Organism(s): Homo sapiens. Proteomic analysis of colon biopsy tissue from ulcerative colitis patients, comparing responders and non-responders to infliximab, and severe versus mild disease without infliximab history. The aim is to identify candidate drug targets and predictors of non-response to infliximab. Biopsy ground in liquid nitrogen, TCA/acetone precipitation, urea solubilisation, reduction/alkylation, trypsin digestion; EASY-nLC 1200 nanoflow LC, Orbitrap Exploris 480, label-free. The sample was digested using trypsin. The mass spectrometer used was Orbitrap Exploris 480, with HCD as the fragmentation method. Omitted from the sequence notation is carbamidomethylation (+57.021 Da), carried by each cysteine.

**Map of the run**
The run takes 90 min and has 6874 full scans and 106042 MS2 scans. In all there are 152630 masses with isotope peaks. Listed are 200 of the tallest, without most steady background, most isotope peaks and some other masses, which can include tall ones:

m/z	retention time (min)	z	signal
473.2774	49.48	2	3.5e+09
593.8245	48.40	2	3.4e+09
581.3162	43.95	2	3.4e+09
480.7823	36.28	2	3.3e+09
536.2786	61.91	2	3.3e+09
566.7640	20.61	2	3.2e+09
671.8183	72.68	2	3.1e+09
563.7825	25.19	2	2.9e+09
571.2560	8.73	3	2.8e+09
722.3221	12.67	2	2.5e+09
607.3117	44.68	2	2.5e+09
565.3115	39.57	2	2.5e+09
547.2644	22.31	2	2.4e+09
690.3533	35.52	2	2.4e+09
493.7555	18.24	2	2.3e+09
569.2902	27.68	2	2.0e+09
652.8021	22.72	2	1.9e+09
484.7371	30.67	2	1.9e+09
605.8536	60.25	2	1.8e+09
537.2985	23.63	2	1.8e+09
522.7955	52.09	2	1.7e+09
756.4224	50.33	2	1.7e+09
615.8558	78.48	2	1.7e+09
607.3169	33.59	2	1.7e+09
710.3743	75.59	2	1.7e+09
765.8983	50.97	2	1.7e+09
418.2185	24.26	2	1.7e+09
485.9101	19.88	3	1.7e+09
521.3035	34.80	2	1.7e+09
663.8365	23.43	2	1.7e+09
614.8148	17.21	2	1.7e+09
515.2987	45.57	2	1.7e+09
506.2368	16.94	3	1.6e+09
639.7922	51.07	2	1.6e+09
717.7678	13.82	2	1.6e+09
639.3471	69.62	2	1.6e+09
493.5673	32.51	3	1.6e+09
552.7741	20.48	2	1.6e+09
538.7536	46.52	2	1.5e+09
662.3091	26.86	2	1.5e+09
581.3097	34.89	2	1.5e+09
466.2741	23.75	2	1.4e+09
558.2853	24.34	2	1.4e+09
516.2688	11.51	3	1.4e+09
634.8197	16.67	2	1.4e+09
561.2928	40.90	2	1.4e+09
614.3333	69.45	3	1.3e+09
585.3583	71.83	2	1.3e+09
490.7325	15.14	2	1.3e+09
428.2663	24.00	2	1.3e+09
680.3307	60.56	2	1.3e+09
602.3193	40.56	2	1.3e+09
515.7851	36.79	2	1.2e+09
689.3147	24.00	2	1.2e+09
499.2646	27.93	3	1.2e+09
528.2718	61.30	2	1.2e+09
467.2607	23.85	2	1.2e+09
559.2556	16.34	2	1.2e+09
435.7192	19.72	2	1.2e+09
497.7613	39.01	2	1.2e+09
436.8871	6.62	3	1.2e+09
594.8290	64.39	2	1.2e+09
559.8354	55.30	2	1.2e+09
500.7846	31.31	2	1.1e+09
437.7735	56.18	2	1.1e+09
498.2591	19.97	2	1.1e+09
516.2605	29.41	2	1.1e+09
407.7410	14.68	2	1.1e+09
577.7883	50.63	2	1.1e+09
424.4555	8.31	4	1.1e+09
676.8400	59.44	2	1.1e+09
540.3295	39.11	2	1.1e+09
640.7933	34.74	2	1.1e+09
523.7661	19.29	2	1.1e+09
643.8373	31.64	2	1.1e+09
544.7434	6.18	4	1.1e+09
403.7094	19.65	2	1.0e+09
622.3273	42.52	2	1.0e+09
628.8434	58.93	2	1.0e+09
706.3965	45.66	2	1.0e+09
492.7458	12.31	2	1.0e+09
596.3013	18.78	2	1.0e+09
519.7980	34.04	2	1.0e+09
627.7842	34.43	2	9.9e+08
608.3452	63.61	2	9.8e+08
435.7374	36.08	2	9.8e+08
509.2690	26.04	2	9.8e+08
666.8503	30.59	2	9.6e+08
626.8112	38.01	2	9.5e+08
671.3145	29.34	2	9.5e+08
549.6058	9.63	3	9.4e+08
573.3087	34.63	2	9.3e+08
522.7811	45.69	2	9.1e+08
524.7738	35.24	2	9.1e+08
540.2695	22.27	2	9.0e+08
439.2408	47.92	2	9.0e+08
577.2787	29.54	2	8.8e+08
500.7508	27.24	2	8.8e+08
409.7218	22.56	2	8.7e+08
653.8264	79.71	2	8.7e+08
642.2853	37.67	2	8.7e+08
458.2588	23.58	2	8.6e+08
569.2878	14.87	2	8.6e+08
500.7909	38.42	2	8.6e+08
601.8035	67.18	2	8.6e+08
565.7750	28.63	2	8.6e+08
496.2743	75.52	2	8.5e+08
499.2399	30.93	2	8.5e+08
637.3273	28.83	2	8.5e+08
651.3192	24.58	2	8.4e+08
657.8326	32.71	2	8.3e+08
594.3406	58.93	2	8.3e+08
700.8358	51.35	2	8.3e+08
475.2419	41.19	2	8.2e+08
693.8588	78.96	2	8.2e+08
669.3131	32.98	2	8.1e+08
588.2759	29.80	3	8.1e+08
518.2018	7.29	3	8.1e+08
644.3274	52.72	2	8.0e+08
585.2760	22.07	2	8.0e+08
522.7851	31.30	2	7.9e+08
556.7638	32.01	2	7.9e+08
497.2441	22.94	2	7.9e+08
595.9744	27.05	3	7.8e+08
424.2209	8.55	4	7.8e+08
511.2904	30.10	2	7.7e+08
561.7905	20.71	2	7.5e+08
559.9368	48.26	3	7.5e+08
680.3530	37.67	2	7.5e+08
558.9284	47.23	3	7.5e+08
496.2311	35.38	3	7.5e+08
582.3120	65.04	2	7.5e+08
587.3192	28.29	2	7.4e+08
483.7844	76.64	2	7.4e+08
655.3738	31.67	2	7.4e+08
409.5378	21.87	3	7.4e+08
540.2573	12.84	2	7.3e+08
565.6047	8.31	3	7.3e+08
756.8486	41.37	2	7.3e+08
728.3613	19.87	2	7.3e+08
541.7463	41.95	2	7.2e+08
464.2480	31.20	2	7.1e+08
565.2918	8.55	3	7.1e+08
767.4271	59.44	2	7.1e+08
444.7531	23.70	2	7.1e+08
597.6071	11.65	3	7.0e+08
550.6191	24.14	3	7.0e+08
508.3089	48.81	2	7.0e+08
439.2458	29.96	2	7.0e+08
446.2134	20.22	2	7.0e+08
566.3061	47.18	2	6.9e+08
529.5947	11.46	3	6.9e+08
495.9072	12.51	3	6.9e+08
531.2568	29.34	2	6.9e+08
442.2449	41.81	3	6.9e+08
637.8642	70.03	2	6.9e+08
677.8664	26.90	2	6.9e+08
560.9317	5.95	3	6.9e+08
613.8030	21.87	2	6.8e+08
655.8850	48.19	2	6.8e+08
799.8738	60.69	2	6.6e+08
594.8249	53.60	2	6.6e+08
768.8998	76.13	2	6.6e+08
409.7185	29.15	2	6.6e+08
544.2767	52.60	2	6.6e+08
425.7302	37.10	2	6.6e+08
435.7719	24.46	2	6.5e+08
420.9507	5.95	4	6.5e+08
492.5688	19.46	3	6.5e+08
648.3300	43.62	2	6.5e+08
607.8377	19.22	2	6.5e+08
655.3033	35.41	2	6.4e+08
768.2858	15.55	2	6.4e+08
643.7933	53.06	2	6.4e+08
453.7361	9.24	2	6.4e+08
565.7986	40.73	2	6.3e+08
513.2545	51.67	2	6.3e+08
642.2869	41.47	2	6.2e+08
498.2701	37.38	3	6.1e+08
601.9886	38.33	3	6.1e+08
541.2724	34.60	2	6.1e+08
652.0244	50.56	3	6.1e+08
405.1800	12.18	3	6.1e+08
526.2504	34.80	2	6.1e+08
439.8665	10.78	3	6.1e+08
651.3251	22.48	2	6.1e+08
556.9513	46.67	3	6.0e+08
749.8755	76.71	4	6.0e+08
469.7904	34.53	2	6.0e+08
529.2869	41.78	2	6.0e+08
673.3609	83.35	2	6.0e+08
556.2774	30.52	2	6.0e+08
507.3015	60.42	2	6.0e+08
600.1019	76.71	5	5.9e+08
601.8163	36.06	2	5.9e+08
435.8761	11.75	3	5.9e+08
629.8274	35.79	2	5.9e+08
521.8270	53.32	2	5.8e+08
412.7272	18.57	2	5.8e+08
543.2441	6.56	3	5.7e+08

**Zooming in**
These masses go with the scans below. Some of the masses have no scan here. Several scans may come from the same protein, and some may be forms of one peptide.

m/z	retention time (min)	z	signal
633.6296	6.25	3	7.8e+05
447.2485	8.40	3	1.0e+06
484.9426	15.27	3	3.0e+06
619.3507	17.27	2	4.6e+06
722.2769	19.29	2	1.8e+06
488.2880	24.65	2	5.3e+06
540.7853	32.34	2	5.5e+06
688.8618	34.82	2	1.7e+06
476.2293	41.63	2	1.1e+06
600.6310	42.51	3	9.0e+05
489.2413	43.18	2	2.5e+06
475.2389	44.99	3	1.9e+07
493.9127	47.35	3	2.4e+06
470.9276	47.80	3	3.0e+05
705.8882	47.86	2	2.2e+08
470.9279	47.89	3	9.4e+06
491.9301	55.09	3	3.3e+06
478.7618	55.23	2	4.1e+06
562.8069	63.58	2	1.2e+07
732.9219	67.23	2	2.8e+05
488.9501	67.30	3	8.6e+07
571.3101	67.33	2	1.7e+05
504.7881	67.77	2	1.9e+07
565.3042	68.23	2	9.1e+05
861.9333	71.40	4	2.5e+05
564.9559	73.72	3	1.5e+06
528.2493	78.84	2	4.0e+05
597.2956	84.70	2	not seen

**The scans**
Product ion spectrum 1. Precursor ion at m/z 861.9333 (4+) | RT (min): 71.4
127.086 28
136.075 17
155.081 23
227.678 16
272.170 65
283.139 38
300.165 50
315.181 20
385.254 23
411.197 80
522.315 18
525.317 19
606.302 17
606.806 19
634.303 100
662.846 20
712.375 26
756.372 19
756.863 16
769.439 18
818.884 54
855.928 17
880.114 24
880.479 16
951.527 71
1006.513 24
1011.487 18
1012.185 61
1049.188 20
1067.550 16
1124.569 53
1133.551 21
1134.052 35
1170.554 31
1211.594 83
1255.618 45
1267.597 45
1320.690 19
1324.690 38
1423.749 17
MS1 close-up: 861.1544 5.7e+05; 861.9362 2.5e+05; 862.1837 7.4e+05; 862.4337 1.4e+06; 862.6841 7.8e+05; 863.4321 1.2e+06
Top hit: GPQQPIWKPFPNQDSDSVVLSGTDSELHIPR
Match confidence: high
Source protein: TRAF family member-associated NF-kappa-B activator (TANK, Q92844)
Fragment assignments: 127.086 a2, 155.081 b2, 272.170 y2, 283.139 b3, 315.181 int WK, 385.254 y3, 411.197 b4, 522.315 y4, 525.317 int PIWK, 606.302 y11^2, 606.806 y11^2 13C, 662.846 y12^2, 712.375 y13^2, 769.439 int PIWKPF, 880.114 y24^3, 1011.487 b18^2, 1012.185 y27^3, 1067.550 y9, 1124.569 y10, 1133.551 y21^2, 1134.052 y21^2 13C, 1211.594 y11, 1255.618 y23^2, 1324.690 y12, 1423.749 y13

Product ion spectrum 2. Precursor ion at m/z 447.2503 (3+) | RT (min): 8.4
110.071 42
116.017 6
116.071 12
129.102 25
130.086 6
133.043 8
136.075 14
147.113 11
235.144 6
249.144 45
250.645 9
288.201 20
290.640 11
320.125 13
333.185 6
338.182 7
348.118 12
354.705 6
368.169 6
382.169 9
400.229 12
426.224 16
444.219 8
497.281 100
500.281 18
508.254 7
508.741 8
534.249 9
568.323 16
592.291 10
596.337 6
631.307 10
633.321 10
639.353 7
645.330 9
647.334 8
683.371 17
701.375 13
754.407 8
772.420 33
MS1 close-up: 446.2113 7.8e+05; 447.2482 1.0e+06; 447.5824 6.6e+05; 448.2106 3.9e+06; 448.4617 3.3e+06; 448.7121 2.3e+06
Top hit: KPLTSSSAAPQRP
Match confidence: high
Source protein: Microtubule-associated protein RP/EB family member 1 (MAPRE1, Q15691)
Fragment assignments: 116.071 y1, 249.144 y4^2, 400.229 y3, 497.281 y4, 568.323 y5, 596.337 b6-18, 639.353 y6, 683.371 b7-18, 701.375 b7, 754.407 b8-18, 772.420 b8

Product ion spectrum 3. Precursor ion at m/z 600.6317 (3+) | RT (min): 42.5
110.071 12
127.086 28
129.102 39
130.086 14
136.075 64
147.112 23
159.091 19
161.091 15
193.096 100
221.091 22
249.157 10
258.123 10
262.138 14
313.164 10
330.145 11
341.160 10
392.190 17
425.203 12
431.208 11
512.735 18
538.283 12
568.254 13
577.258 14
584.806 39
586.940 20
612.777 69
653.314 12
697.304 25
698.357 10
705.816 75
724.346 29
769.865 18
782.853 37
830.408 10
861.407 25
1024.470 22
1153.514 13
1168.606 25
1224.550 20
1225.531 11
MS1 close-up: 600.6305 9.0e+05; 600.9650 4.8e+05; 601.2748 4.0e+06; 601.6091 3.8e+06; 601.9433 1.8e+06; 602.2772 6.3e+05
Top hit: TSTDQVPIQHELFER
Match confidence: very low
Other candidates: EARPSNTAEKAQSAPDK (very low)
The fragments do not clearly separate these candidates.
Source protein: Polymerase delta-interacting protein 2 (POLDIP2, Q9Y2S7), if the peptide is right
Fragment assignments (top candidate): 110.071 H immonium, 161.091 a2, 262.138 a3, 584.806 y9^2, 830.408 y6, 1168.606 y9

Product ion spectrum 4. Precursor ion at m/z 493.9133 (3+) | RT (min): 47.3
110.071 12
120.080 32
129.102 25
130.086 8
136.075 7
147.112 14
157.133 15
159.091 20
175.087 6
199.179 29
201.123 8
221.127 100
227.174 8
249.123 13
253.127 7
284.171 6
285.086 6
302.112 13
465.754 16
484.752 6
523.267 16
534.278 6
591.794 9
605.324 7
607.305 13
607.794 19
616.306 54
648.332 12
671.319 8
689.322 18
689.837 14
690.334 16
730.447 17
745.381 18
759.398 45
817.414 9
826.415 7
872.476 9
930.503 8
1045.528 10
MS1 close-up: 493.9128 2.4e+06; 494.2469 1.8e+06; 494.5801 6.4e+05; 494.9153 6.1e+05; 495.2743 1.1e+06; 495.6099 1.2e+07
Top hit: TFWDLKEEFHK
Match confidence: very high
Source protein: TRAF family member-associated NF-kappa-B activator (TANK, Q92844)
Fragment assignments: 110.071 H immonium, 120.080 F immonium, 129.102 y1-18, 130.086 y1-17, 147.112 y1, 159.091 W immonium, 221.127 a2, 249.123 b2, 284.171 y2, 302.112 int WD, 465.754 y7^2, 523.267 y8^2, 607.305 y9-18^2, 607.794 y9-17^2, 616.306 y9^2, 671.319 y5-18, 689.322 y5, 689.837 y10^2, 690.334 y10^2 13C, 817.414 y6, 930.503 y7, 1045.528 y8

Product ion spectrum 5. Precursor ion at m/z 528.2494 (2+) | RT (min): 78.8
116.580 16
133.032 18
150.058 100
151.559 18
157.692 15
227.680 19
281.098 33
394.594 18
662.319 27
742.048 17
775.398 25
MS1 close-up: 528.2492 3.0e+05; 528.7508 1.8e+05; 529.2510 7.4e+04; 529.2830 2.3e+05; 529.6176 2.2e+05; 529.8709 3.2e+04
Top hit: TQLTSMLMM
Match confidence: moderate
Source protein: Mitochondrial-processing peptidase subunit alpha (PMPCA, Q10713), if the peptide is right
Fragment assignments: 150.058 y1, 281.098 y2, 662.319 b6, 775.398 b7

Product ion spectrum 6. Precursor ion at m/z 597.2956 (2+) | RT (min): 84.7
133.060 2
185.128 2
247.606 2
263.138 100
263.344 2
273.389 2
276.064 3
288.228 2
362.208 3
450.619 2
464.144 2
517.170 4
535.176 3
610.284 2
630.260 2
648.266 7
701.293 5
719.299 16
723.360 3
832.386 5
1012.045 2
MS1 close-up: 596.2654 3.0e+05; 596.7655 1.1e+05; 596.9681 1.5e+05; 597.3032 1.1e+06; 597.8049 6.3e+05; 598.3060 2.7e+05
Top hit: DCTSALALVPF
Match confidence: very high
Source protein: Mitochondrial import receptor subunit TOM34 (TOMM34, Q15785)
Fragment assignments: 185.128 int AL, 263.138 y2, 276.064 b2, 362.208 y3, 464.144 b4, 517.170 b5-18, 535.176 b5, 630.260 b6-18, 648.266 b6, 701.293 b7-18, 719.299 b7, 832.386 b8

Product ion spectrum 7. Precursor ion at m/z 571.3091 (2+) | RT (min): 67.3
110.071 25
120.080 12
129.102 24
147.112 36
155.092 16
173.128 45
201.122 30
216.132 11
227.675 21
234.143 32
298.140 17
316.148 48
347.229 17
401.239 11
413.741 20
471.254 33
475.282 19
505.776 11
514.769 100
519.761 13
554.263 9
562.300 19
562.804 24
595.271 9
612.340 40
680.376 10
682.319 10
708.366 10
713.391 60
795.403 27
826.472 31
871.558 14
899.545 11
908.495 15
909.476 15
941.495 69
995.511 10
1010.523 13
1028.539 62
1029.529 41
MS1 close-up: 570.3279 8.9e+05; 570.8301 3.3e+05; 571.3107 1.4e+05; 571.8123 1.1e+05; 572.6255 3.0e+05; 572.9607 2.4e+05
Top hit: LSDLTHQISK
Match confidence: very high
Source protein: Peroxiredoxin-4 (PRDX4, Q13162)
Fragment assignments: 110.071 H immonium, 129.102 y1-18, 147.112 y1, 173.128 a2, 201.122 b2, 216.132 y2-18, 234.143 y2, 298.140 b3-18, 316.148 b3, 347.229 y3, 413.741 y7^2, 471.254 y8^2, 475.282 y4, 514.769 y9^2, 562.300 precursor-18^2, 562.804 precursor-17^2, 612.340 y5, 713.391 y6, 795.403 b7, 826.472 y7, 941.495 y8, 995.511 b9, 1010.523 y9-18, 1028.539 y9

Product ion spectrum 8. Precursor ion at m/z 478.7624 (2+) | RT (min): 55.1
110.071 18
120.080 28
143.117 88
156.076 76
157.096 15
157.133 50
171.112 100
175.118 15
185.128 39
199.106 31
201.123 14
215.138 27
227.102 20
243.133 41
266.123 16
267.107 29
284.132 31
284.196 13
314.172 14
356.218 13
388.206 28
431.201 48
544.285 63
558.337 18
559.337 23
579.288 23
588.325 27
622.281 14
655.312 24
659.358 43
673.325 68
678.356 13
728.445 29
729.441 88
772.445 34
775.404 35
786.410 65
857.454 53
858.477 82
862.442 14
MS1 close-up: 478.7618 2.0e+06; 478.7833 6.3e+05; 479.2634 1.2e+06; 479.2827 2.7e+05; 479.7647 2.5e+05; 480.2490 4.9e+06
Top hit: VALEIFQH
Match confidence: very high
Source protein: Large ribosomal subunit protein mL39 (MRPL39, Q9NYK5)
Fragment assignments: 110.071 H immonium, 120.080 F immonium, 143.117 a2, 156.076 y1, 157.133 int AL-28, 171.112 b2, 185.128 int AL, 215.138 int LE-28, 243.133 int LE, 266.123 y2-18, 267.107 y2-17, 284.132 y2, 284.196 b3, 314.172 int ALE, 356.218 int LEI, 431.201 y3, 544.285 y4, 655.312 y5-18, 673.325 y5, 786.410 y6, 857.454 y7

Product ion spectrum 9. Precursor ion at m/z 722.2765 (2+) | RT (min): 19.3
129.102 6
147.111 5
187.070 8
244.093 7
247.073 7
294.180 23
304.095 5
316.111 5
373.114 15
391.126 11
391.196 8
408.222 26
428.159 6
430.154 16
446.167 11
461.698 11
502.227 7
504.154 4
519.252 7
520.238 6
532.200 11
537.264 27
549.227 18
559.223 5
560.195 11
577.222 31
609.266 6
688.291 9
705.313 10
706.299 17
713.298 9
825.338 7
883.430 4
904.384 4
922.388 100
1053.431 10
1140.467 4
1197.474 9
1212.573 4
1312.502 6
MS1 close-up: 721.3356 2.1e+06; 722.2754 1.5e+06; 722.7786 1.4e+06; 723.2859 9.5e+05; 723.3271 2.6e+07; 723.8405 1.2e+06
Top hit: MDGSMPSEMESSR
Match confidence: very high
Source protein: Melanoma inhibitory activity protein 2 (MIA2, Q96PC5) (or a close relative)
Fragment assignments: 247.073 b2, 304.095 b3, 373.114 b4-18, 391.126 b4, 461.698 y8^2, 504.154 b5-18, 609.266 y5, 825.338 y7, 904.384 y8-18, 922.388 y8, 1053.431 y9, 1140.467 y10, 1197.474 y11, 1312.502 y12

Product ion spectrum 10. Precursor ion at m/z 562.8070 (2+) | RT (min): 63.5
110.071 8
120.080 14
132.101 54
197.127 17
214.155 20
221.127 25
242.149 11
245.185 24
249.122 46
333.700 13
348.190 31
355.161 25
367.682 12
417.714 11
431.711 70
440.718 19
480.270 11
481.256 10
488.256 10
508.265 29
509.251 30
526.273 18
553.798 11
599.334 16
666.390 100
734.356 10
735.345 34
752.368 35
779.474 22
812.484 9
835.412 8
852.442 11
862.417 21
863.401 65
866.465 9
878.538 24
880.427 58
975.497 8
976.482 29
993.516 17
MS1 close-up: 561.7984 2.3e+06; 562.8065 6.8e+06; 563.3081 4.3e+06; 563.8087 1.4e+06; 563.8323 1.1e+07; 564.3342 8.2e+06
Top hit: QLFHPEQLI
Match confidence: low
Other candidates: QIFHPEQLI (low)
The sequence fits with Ile and with Leu.
Source protein: Tubulin alpha-1A chain (TUBA1A, Q71U36) (or a close relative)
Fragment assignments (top candidate): 110.071 H immonium, 120.080 F immonium, 132.101 y1, 214.155 a2, 242.149 b2, 245.185 y2, 355.161 int PEQ, 367.682 b6-18^2, 431.711 b7-18^2, 440.718 b7^2, 488.256 b8-18^2, 508.265 b4-18, 509.251 b4-17, 526.273 b4, 553.798 precursor-18^2, 599.334 y5, 734.356 b6-18, 735.345 b6-17, 752.368 b6, 862.417 b7-18, 863.401 b7-17, 880.427 b7, 975.497 b8-18, 976.482 b8-17, 993.516 b8

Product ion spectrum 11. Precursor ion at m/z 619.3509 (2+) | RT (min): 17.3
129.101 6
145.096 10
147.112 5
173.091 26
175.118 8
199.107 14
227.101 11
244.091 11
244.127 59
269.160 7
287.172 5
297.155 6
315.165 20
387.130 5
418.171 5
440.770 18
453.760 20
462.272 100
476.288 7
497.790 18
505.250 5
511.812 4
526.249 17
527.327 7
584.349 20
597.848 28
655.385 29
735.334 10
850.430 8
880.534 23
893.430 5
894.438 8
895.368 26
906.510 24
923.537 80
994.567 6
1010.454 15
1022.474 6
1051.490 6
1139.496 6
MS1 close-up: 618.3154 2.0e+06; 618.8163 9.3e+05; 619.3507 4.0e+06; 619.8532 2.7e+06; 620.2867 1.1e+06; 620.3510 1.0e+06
Top hit: TAAAPK[Carbamyl]AGPGVVR
Match confidence: high
Source protein: Microtubule-associated protein RP/EB family member 1 (MAPRE1, Q15691)
Fragment assignments: 145.096 a2, 173.091 b2, 175.118 y1, 244.127 b3, 269.160 int PK[Carbamyl], 287.172 a4, 297.155 b4-18, 315.165 b4, 453.760 y9-17^2, 462.272 y9^2, 497.790 y10^2, 527.327 y5, 584.349 y6, 655.385 y7, 906.510 y9-17, 923.537 y9, 994.567 y10

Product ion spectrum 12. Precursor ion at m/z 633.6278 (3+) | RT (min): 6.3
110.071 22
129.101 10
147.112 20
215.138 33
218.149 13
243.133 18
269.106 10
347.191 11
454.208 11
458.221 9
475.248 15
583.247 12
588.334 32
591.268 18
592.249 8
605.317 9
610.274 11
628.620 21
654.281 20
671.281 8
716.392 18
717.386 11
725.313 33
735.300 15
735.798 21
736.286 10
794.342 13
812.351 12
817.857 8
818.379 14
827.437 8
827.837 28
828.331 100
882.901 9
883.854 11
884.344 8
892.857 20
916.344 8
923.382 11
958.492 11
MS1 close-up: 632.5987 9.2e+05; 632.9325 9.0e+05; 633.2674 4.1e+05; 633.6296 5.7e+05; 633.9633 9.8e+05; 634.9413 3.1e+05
Top hit: STHQEAASENQQLQEAK
Match confidence: very high
Source protein: Ras-related protein Rab-44 (RAB44, Q7Z6P3)
Fragment assignments: 110.071 H immonium, 129.101 y1-18, 147.112 y1, 218.149 y2, 347.191 y3, 454.208 b4, 458.221 y4-17, 475.248 y4, 583.247 b5, 588.334 y5, 592.249 b11^2, 654.281 b6, 716.392 y6, 725.313 b7, 794.342 b8-18, 812.351 b8, 923.382 b9-18, 958.492 y8

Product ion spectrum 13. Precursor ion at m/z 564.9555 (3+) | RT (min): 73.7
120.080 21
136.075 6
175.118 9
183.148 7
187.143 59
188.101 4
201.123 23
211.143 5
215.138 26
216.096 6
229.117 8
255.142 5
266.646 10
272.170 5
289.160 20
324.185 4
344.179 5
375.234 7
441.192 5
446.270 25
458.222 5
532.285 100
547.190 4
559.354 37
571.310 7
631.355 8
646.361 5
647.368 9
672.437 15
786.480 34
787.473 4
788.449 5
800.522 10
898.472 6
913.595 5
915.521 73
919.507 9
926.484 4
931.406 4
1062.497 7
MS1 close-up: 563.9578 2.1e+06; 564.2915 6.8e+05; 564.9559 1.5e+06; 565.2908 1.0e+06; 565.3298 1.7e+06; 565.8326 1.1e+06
Top hit: DLTEFQTNLVPYPR
Match confidence: high
Source protein: Tubulin alpha-1A chain (TUBA1A, Q71U36) (or a close relative)
Fragment assignments: 120.080 F immonium, 136.075 Y immonium, 175.118 y1, 201.123 a2, 229.117 b2, 255.142 y2-17, 266.646 y4^2, 272.170 y2, 344.179 int LTE, 441.192 b4-18, 532.285 y4, 631.355 y5, 931.406 b8-18, 1062.497 b9

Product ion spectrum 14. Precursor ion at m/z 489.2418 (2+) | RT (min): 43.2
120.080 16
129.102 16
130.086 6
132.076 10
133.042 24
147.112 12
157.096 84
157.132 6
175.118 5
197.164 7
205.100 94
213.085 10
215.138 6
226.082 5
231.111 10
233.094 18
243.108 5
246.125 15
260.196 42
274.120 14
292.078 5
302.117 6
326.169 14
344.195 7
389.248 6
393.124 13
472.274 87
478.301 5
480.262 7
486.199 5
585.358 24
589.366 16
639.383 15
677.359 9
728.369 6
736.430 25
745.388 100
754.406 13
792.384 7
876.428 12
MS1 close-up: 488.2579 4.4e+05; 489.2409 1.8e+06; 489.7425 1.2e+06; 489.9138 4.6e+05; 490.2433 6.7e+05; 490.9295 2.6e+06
Top hit: TMCLPDLK
Match confidence: very high
Source protein: GDP-fucose protein O-fucosyltransferase 1 (POFUT1, Q9H488)
Fragment assignments: 129.102 y1-18, 130.086 y1-17, 133.042 C(cam) immonium, 147.112 y1, 205.100 a2, 213.085 int PD, 233.094 b2, 246.125 int CL-28, 260.196 y2, 274.120 int CL, 292.078 int MC, 326.169 int LPD, 393.124 b3, 472.274 y4, 486.199 int CLPD, 585.358 y5, 745.388 y6, 876.428 y7

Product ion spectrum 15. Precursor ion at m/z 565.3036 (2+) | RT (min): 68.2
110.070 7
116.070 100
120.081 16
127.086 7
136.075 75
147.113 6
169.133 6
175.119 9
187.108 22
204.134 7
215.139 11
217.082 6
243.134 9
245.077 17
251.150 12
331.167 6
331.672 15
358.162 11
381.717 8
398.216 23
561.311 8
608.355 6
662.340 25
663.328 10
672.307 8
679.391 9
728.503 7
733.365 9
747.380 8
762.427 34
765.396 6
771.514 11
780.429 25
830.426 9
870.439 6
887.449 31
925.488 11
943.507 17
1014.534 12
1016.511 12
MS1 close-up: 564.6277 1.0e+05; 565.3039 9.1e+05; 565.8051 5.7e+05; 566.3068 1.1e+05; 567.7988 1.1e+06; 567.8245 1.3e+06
Top hit: IHFPLATYAP
Match confidence: very high
Source protein: Tubulin alpha-1A chain (TUBA1A, Q71U36) (or a close relative)
Fragment assignments: 110.070 H immonium, 116.070 y1, 120.081 F immonium, 136.075 Y immonium, 187.108 y2, 251.150 b2, 381.717 b7-18^2, 398.216 b3, 608.355 b5, 679.391 b6, 762.427 b7-18, 780.429 b7, 925.488 b8-18, 943.507 b8, 1014.534 b9, 1016.511 y9

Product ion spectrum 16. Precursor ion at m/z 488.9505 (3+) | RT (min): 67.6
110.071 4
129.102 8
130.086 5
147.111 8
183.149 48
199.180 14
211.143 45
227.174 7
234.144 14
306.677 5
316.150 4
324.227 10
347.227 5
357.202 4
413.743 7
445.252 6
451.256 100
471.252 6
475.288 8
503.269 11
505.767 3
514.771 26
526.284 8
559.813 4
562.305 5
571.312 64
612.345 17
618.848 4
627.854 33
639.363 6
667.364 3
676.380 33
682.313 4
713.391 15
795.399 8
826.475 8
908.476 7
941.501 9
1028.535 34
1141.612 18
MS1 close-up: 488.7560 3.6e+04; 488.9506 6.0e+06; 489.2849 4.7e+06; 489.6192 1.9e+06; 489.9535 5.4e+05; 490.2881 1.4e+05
Relative to scan 7, this peptide measures about 323.23 Da heavier. Shared peaks include that scan's y5, y6, y7, y7^2, y8, y8^2, y9 and y9^2. Moved by the same mass: that scan's b3 to 639.363 (b6 here).
Top hit: IPLLSDLTHQISK
Match confidence: very high
Source protein: Peroxiredoxin-4 (PRDX4, Q13162)
Fragment assignments: 110.071 H immonium, 129.102 y1-18, 130.086 y1-17, 147.111 y1, 183.149 a2, 199.180 int LL-28, 211.143 b2, 227.174 int LL, 234.144 y2, 306.677 y5^2, 316.150 int LSD, 324.227 b3, 347.227 y3, 357.202 y6^2, 413.743 y7^2, 451.256 y12^3, 471.252 y8^2, 475.288 y4, 505.767 y9-18^2, 514.771 y9^2, 526.284 int PLLSD, 559.813 b10^2, 562.305 y10-18^2, 571.312 y10^2, 612.345 y5, 618.848 y11-18^2, 627.854 y11^2, 639.363 b6, 676.380 y12^2, 713.391 y6, 826.475 y7, 941.501 y8, 1028.535 y9, 1141.612 y10

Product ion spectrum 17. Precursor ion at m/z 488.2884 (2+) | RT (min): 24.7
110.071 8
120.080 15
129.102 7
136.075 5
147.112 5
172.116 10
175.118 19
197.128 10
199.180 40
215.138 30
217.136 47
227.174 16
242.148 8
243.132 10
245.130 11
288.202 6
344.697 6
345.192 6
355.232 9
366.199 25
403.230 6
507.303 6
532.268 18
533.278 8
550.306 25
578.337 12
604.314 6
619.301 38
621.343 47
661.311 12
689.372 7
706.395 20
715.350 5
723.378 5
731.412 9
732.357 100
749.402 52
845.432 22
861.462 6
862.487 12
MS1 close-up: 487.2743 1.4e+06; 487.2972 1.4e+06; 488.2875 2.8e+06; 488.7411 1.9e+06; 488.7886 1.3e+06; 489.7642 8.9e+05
Top hit: ILQAGFK[Carbamyl]R
Match confidence: high
Source protein: Microtubule-associated protein RP/EB family member 1 (MAPRE1, Q15691)
Fragment assignments: 120.080 F immonium, 175.118 y1, 199.180 a2, 227.174 b2, 355.232 b3, 533.278 y4-17, 550.306 y4, 604.314 y5-17, 621.343 y5, 749.402 y6, 862.487 y7

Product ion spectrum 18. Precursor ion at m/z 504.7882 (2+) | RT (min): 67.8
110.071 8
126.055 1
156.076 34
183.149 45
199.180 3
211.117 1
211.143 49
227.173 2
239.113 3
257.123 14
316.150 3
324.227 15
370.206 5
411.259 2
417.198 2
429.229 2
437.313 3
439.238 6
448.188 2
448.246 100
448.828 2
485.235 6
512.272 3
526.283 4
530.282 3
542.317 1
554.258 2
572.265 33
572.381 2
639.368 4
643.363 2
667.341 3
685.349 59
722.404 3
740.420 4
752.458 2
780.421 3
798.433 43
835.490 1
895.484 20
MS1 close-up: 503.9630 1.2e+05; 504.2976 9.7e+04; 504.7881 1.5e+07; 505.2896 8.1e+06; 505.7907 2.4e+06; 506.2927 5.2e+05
Relative to scan 16, the neutral mass is about 456.27 Da lighter. Shared peaks include scan 16's b2, b3 and b6. Shifted by that mass: that scan's y5 to 156.076 (y1 here), y6 to 257.123 (y2 here), y7 to 370.206 (y3 here), y8 to 485.235 (y4 here), y9 to 572.265 (y5 here).
Top hit: IPLLSDLTH
Match confidence: very high
Source protein: Peroxiredoxin-4 (PRDX4, Q13162)
Fragment assignments: 110.071 H immonium, 156.076 y1, 183.149 a2, 199.180 int LL-28, 211.143 b2, 227.173 int LL, 239.113 y2-18, 257.123 y2, 316.150 int LSD, 324.227 b3, 370.206 y3, 411.259 int PLLS, 417.198 int SDLT, 437.313 b4, 439.238 y8-18^2, 448.246 y8^2, 485.235 y4, 526.283 int PLLSD, 554.258 y5-18, 572.265 y5, 639.368 b6, 667.341 y6-18, 685.349 y6, 752.458 b7, 780.421 y7-18, 798.433 y7, 835.490 b8-18, 895.484 y8

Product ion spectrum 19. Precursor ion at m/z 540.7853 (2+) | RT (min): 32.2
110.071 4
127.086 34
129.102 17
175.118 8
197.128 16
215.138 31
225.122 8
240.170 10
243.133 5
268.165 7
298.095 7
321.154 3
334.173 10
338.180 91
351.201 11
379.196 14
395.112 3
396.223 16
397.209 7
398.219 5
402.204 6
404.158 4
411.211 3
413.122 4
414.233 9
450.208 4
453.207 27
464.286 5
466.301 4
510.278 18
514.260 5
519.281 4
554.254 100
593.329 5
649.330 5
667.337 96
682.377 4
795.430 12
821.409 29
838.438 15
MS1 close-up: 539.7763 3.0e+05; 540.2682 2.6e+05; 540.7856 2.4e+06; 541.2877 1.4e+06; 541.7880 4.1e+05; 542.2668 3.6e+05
Top hit: ELK[Carbamyl]LTDYR
Match confidence: high
Source protein: Peroxiredoxin-4 (PRDX4, Q13162)
Fragment assignments: 175.118 y1, 215.138 a2, 225.122 b2-18, 243.133 b2, 321.154 y2-17, 334.173 y5^2, 338.180 y2, 396.223 b3-18, 397.209 b3-17, 411.211 y6-17^2, 414.233 b3, 453.207 y3, 554.254 y4, 649.330 y5-18, 667.337 y5, 821.409 y6-17, 838.438 y6

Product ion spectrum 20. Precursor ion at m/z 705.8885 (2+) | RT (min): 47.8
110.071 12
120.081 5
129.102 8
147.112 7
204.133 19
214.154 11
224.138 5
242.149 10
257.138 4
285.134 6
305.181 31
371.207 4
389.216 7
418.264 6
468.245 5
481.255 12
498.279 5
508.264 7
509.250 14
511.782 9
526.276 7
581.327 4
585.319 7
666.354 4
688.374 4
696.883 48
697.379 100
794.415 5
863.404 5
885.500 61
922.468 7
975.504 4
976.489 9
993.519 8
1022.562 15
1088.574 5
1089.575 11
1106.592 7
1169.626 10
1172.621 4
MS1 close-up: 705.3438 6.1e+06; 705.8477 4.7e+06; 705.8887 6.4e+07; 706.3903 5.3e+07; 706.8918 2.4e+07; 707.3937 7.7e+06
Top hit: QLFHPEQLITGK
Match confidence: high
Other candidates: QIFHPEQLITGK (very low)
The sequence fits with Ile and with Leu.
Source protein: Tubulin alpha-1A chain (TUBA1A, Q71U36) (or a close relative)
Fragment assignments (top candidate): 110.071 H immonium, 120.081 F immonium, 129.102 y1-18, 147.112 y1, 204.133 y2, 214.154 a2, 224.138 b2-18, 242.149 b2, 257.138 int FH-28, 285.134 int FH, 305.181 y3, 371.207 b3-18, 389.216 b3, 418.264 y4, 468.245 int PEQL, 498.279 a4, 508.264 b4-18, 509.250 b4-17, 511.782 y9^2, 526.276 b4, 581.327 int PEQLI, 585.319 y10^2, 696.883 precursor-18^2, 697.379 precursor-17^2, 863.404 b7-17, 885.500 y8, 975.504 b8-18, 976.489 b8-17, 993.519 b8, 1022.562 y9, 1089.575 b9-17, 1106.592 b9, 1169.626 y10

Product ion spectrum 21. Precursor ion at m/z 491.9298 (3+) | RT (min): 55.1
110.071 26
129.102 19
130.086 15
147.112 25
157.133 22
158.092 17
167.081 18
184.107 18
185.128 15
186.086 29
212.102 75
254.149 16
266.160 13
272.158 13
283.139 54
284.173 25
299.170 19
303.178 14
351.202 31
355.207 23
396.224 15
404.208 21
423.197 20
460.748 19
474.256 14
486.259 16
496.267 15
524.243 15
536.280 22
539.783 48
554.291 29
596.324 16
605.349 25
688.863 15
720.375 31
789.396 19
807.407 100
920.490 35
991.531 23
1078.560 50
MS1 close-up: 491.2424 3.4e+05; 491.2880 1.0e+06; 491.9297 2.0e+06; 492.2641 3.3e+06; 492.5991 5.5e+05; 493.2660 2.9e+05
Top hit: LQTARPSDSQSKR
Match confidence: low
Source protein: Dual specificity protein phosphatase 16 (DUSP16, Q9BY84), if the peptide is right
Fragment assignments: 158.092 y1-17, 303.178 y5^2, 396.224 b4-18, 404.208 y7^2, 486.259 precursor-17^3, 720.375 y6, 789.396 y7-18, 807.407 y7

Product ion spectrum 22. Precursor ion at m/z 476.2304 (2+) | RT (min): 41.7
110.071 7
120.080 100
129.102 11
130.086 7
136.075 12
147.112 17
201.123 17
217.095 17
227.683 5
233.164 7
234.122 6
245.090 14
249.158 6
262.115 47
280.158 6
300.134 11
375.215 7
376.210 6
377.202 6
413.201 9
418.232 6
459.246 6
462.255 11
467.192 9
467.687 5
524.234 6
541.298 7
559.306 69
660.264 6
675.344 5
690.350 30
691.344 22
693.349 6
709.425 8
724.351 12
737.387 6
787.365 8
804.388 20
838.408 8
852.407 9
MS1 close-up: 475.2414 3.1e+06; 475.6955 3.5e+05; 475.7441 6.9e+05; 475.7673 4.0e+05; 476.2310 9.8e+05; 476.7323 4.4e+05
Top hit: FNMPSLDK
Match confidence: very high
Source protein: Melanoma inhibitory activity protein 2 (MIA2, Q96PC5) (or a close relative)
Fragment assignments: 120.080 F immonium, 129.102 y1-18, 130.086 y1-17, 147.112 y1, 201.123 int SL, 234.122 a2, 245.090 b2-17, 262.115 b2, 280.158 y5^2, 413.201 int PSLD, 462.255 y4, 541.298 y5-18, 559.306 y5, 690.350 y6, 787.365 y7-17, 804.388 y7

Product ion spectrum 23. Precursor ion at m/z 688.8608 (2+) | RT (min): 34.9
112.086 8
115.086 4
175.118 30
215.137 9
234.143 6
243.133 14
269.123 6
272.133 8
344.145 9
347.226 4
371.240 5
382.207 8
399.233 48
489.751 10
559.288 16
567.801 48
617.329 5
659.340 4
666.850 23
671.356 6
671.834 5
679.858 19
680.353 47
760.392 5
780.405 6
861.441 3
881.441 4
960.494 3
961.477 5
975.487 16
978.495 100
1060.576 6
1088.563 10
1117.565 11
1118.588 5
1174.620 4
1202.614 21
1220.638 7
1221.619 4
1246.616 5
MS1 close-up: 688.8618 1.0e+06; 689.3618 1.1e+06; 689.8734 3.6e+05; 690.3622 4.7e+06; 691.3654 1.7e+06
Top hit: IERPTYTNLNR
Match confidence: high
Source protein: Tubulin alpha-1A chain (TUBA1A, Q71U36) (or a close relative)
Fragment assignments: 112.086 R-17 immonium, 175.118 y1, 215.137 a2, 243.133 b2, 272.133 y2-17, 371.240 a3, 382.207 b3-17, 399.233 b3, 489.751 y8^2, 559.288 y9-17^2, 567.801 y9^2, 617.329 y5, 679.858 precursor-18^2, 680.353 precursor-17^2, 760.392 b6, 861.441 b7, 881.441 y7, 961.477 y8-17, 975.487 b8, 978.495 y8, 1060.576 a9, 1088.563 b9, 1117.565 y9-17, 1174.620 a10, 1202.614 b10, 1246.616 y10-17

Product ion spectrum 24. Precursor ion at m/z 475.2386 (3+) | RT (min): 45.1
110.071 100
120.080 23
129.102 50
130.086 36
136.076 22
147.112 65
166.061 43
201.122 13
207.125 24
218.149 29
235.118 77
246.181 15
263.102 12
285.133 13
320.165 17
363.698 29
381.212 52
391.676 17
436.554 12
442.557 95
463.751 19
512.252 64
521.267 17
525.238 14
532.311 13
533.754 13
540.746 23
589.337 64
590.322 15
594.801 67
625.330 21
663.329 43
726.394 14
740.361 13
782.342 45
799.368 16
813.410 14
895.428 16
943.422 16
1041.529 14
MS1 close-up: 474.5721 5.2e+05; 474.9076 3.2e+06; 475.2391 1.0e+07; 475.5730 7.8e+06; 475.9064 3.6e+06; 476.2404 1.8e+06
Top hit: LDHK[Carbamyl]FDLMYAK
Match confidence: moderate
Other candidates: [Carbamyl]-LDHKFDLMYAK (very low)
Same sequence; the site is what is uncertain.
Source protein: Tubulin alpha-1A chain (TUBA1A, Q71U36) (or a close relative)
Fragment assignments (top candidate): 110.071 H immonium, 120.080 F immonium, 129.102 y1-18, 130.086 y1-17, 136.076 Y immonium, 147.112 y1, 201.122 a2, 218.149 y2, 263.102 int FD, 381.212 y3, 391.676 b6-17^2, 512.252 y4, 625.330 y5, 740.361 y6, 782.342 b6-17, 799.368 b6, 895.428 b7-17

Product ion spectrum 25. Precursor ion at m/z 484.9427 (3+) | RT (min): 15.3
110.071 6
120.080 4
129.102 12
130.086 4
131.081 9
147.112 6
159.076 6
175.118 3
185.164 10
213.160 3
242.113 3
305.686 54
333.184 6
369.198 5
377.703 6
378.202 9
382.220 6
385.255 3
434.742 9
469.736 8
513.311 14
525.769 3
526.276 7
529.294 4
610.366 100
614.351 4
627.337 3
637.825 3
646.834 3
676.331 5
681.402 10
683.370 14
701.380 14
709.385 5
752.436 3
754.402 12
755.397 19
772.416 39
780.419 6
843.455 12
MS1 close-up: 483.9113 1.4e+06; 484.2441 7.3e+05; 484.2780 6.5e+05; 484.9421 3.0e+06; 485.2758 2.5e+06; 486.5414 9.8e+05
Compared with scan 2, the neutral mass is about 113.08 Da heavier. Recurring here: that scan's b7 and b8. Moved by the same mass, divided by the ion's charge: scan 2's y3 to 513.311 (y4 here), y4 to 610.366 (y5 here), y4^2 to 305.686 (y5^2 here), y5 to 681.402 (y6 here), y6 to 752.436 (y7 here).
Top hit: KPLTSSSAAPQRPI
Match confidence: high
Source protein: Microtubule-associated protein RP/EB family member 1 (MAPRE1, Q15691)
Fragment assignments: 131.081 int SA-28, 159.076 int SA, 305.686 y5^2, 377.703 b8-18^2, 378.202 b8-17^2, 382.220 int PQR, 385.255 y3, 513.311 y4, 526.276 b11-17^2, 610.366 y5, 614.351 b6, 681.402 y6, 683.370 b7-18, 701.380 b7, 752.436 y7, 754.402 b8-18, 755.397 b8-17, 772.416 b8, 843.455 b9

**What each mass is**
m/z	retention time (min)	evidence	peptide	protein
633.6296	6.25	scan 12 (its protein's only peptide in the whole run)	STHQEAASENQQLQEAK	RAB44 (rests on one peptide)
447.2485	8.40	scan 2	KPLTSSSAAPQRP	MAPRE1
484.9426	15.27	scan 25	KPLTSSSAAPQRPI	MAPRE1
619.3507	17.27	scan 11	TAAAPK[Carbamyl]AGPGVVR	MAPRE1
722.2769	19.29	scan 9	MDGSMPSEMESSR	MIA2 (or a close relative)
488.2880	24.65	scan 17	ILQAGFK[Carbamyl]R	MAPRE1
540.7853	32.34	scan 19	ELK[Carbamyl]LTDYR	PRDX4
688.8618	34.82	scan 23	IERPTYTNLNR	TUBA1A (or a close relative)
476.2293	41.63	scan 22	FNMPSLDK	MIA2 (or a close relative)
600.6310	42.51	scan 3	TSTDQVPIQHELFER (only a guess)	POLDIP2, if the peptide is right
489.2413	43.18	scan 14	TMCLPDLK	POFUT1
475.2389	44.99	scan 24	LDHK[Carbamyl]FDLMYAK (site uncertain)	TUBA1A (or a close relative)
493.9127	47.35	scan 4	TFWDLKEEFHK	TANK
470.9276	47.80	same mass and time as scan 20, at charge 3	QLFHPEQLITGK	TUBA1A (or a close relative)
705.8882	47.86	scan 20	QLFHPEQLITGK	TUBA1A (or a close relative)
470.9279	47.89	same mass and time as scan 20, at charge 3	QLFHPEQLITGK	TUBA1A (or a close relative)
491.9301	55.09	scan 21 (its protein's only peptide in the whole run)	LQTARPSDSQSKR (only a guess)	DUSP16, if the peptide is right (rests on one peptide)
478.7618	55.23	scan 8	VALEIFQH	MRPL39
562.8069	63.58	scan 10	QLFHPEQLI (I or L uncertain)	TUBA1A (or a close relative)
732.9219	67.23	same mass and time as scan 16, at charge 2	IPLLSDLTHQISK	PRDX4
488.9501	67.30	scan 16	IPLLSDLTHQISK	PRDX4
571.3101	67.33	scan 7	LSDLTHQISK	PRDX4
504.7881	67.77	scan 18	IPLLSDLTH	PRDX4
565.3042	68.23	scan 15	IHFPLATYAP	TUBA1A (or a close relative)
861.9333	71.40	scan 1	GPQQPIWKPFPNQDSDSVVLSGTDSELHIPR	TANK
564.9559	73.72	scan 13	DLTEFQTNLVPYPR	TUBA1A (or a close relative)
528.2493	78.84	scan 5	TQLTSMLMM (uncertain)	PMPCA, if the peptide is right
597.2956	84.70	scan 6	DCTSALALVPF	TOMM34

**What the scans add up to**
- Scans 1 and 4: 2 peptides of TRAF family member-associated NF-kappa-B activator (TANK, Q92844). These scans cover residues 141-151 and 364-394 of its 425 residues.
- Scans 2, 11, 17 and 25: 4 peptides of Microtubule-associated protein RP/EB family member 1 (MAPRE1, Q15691). These scans cover residues 77-84, 151-164 and 169-181 of its 268 residues.
- Scans 7, 16, 18 and 19: 4 peptides of Peroxiredoxin-4 (PRDX4, Q13162). These scans cover residues 100-107 and 174-186 of its 271 residues.
- Scans 9 and 22: 2 peptides of Melanoma inhibitory activity protein 2 (MIA2, Q96PC5). These scans cover residues 1251-1271 of its 1412 residues. Each could also come from a close relative.
- Scans 10, 13, 15, 20, 23 and 24: 6 peptides of Tubulin alpha-1A chain (TUBA1A, Q71U36). These scans cover residues 85-96, 219-229, 251-274 and 391-401 of its 451 residues. Each could also come from a close relative.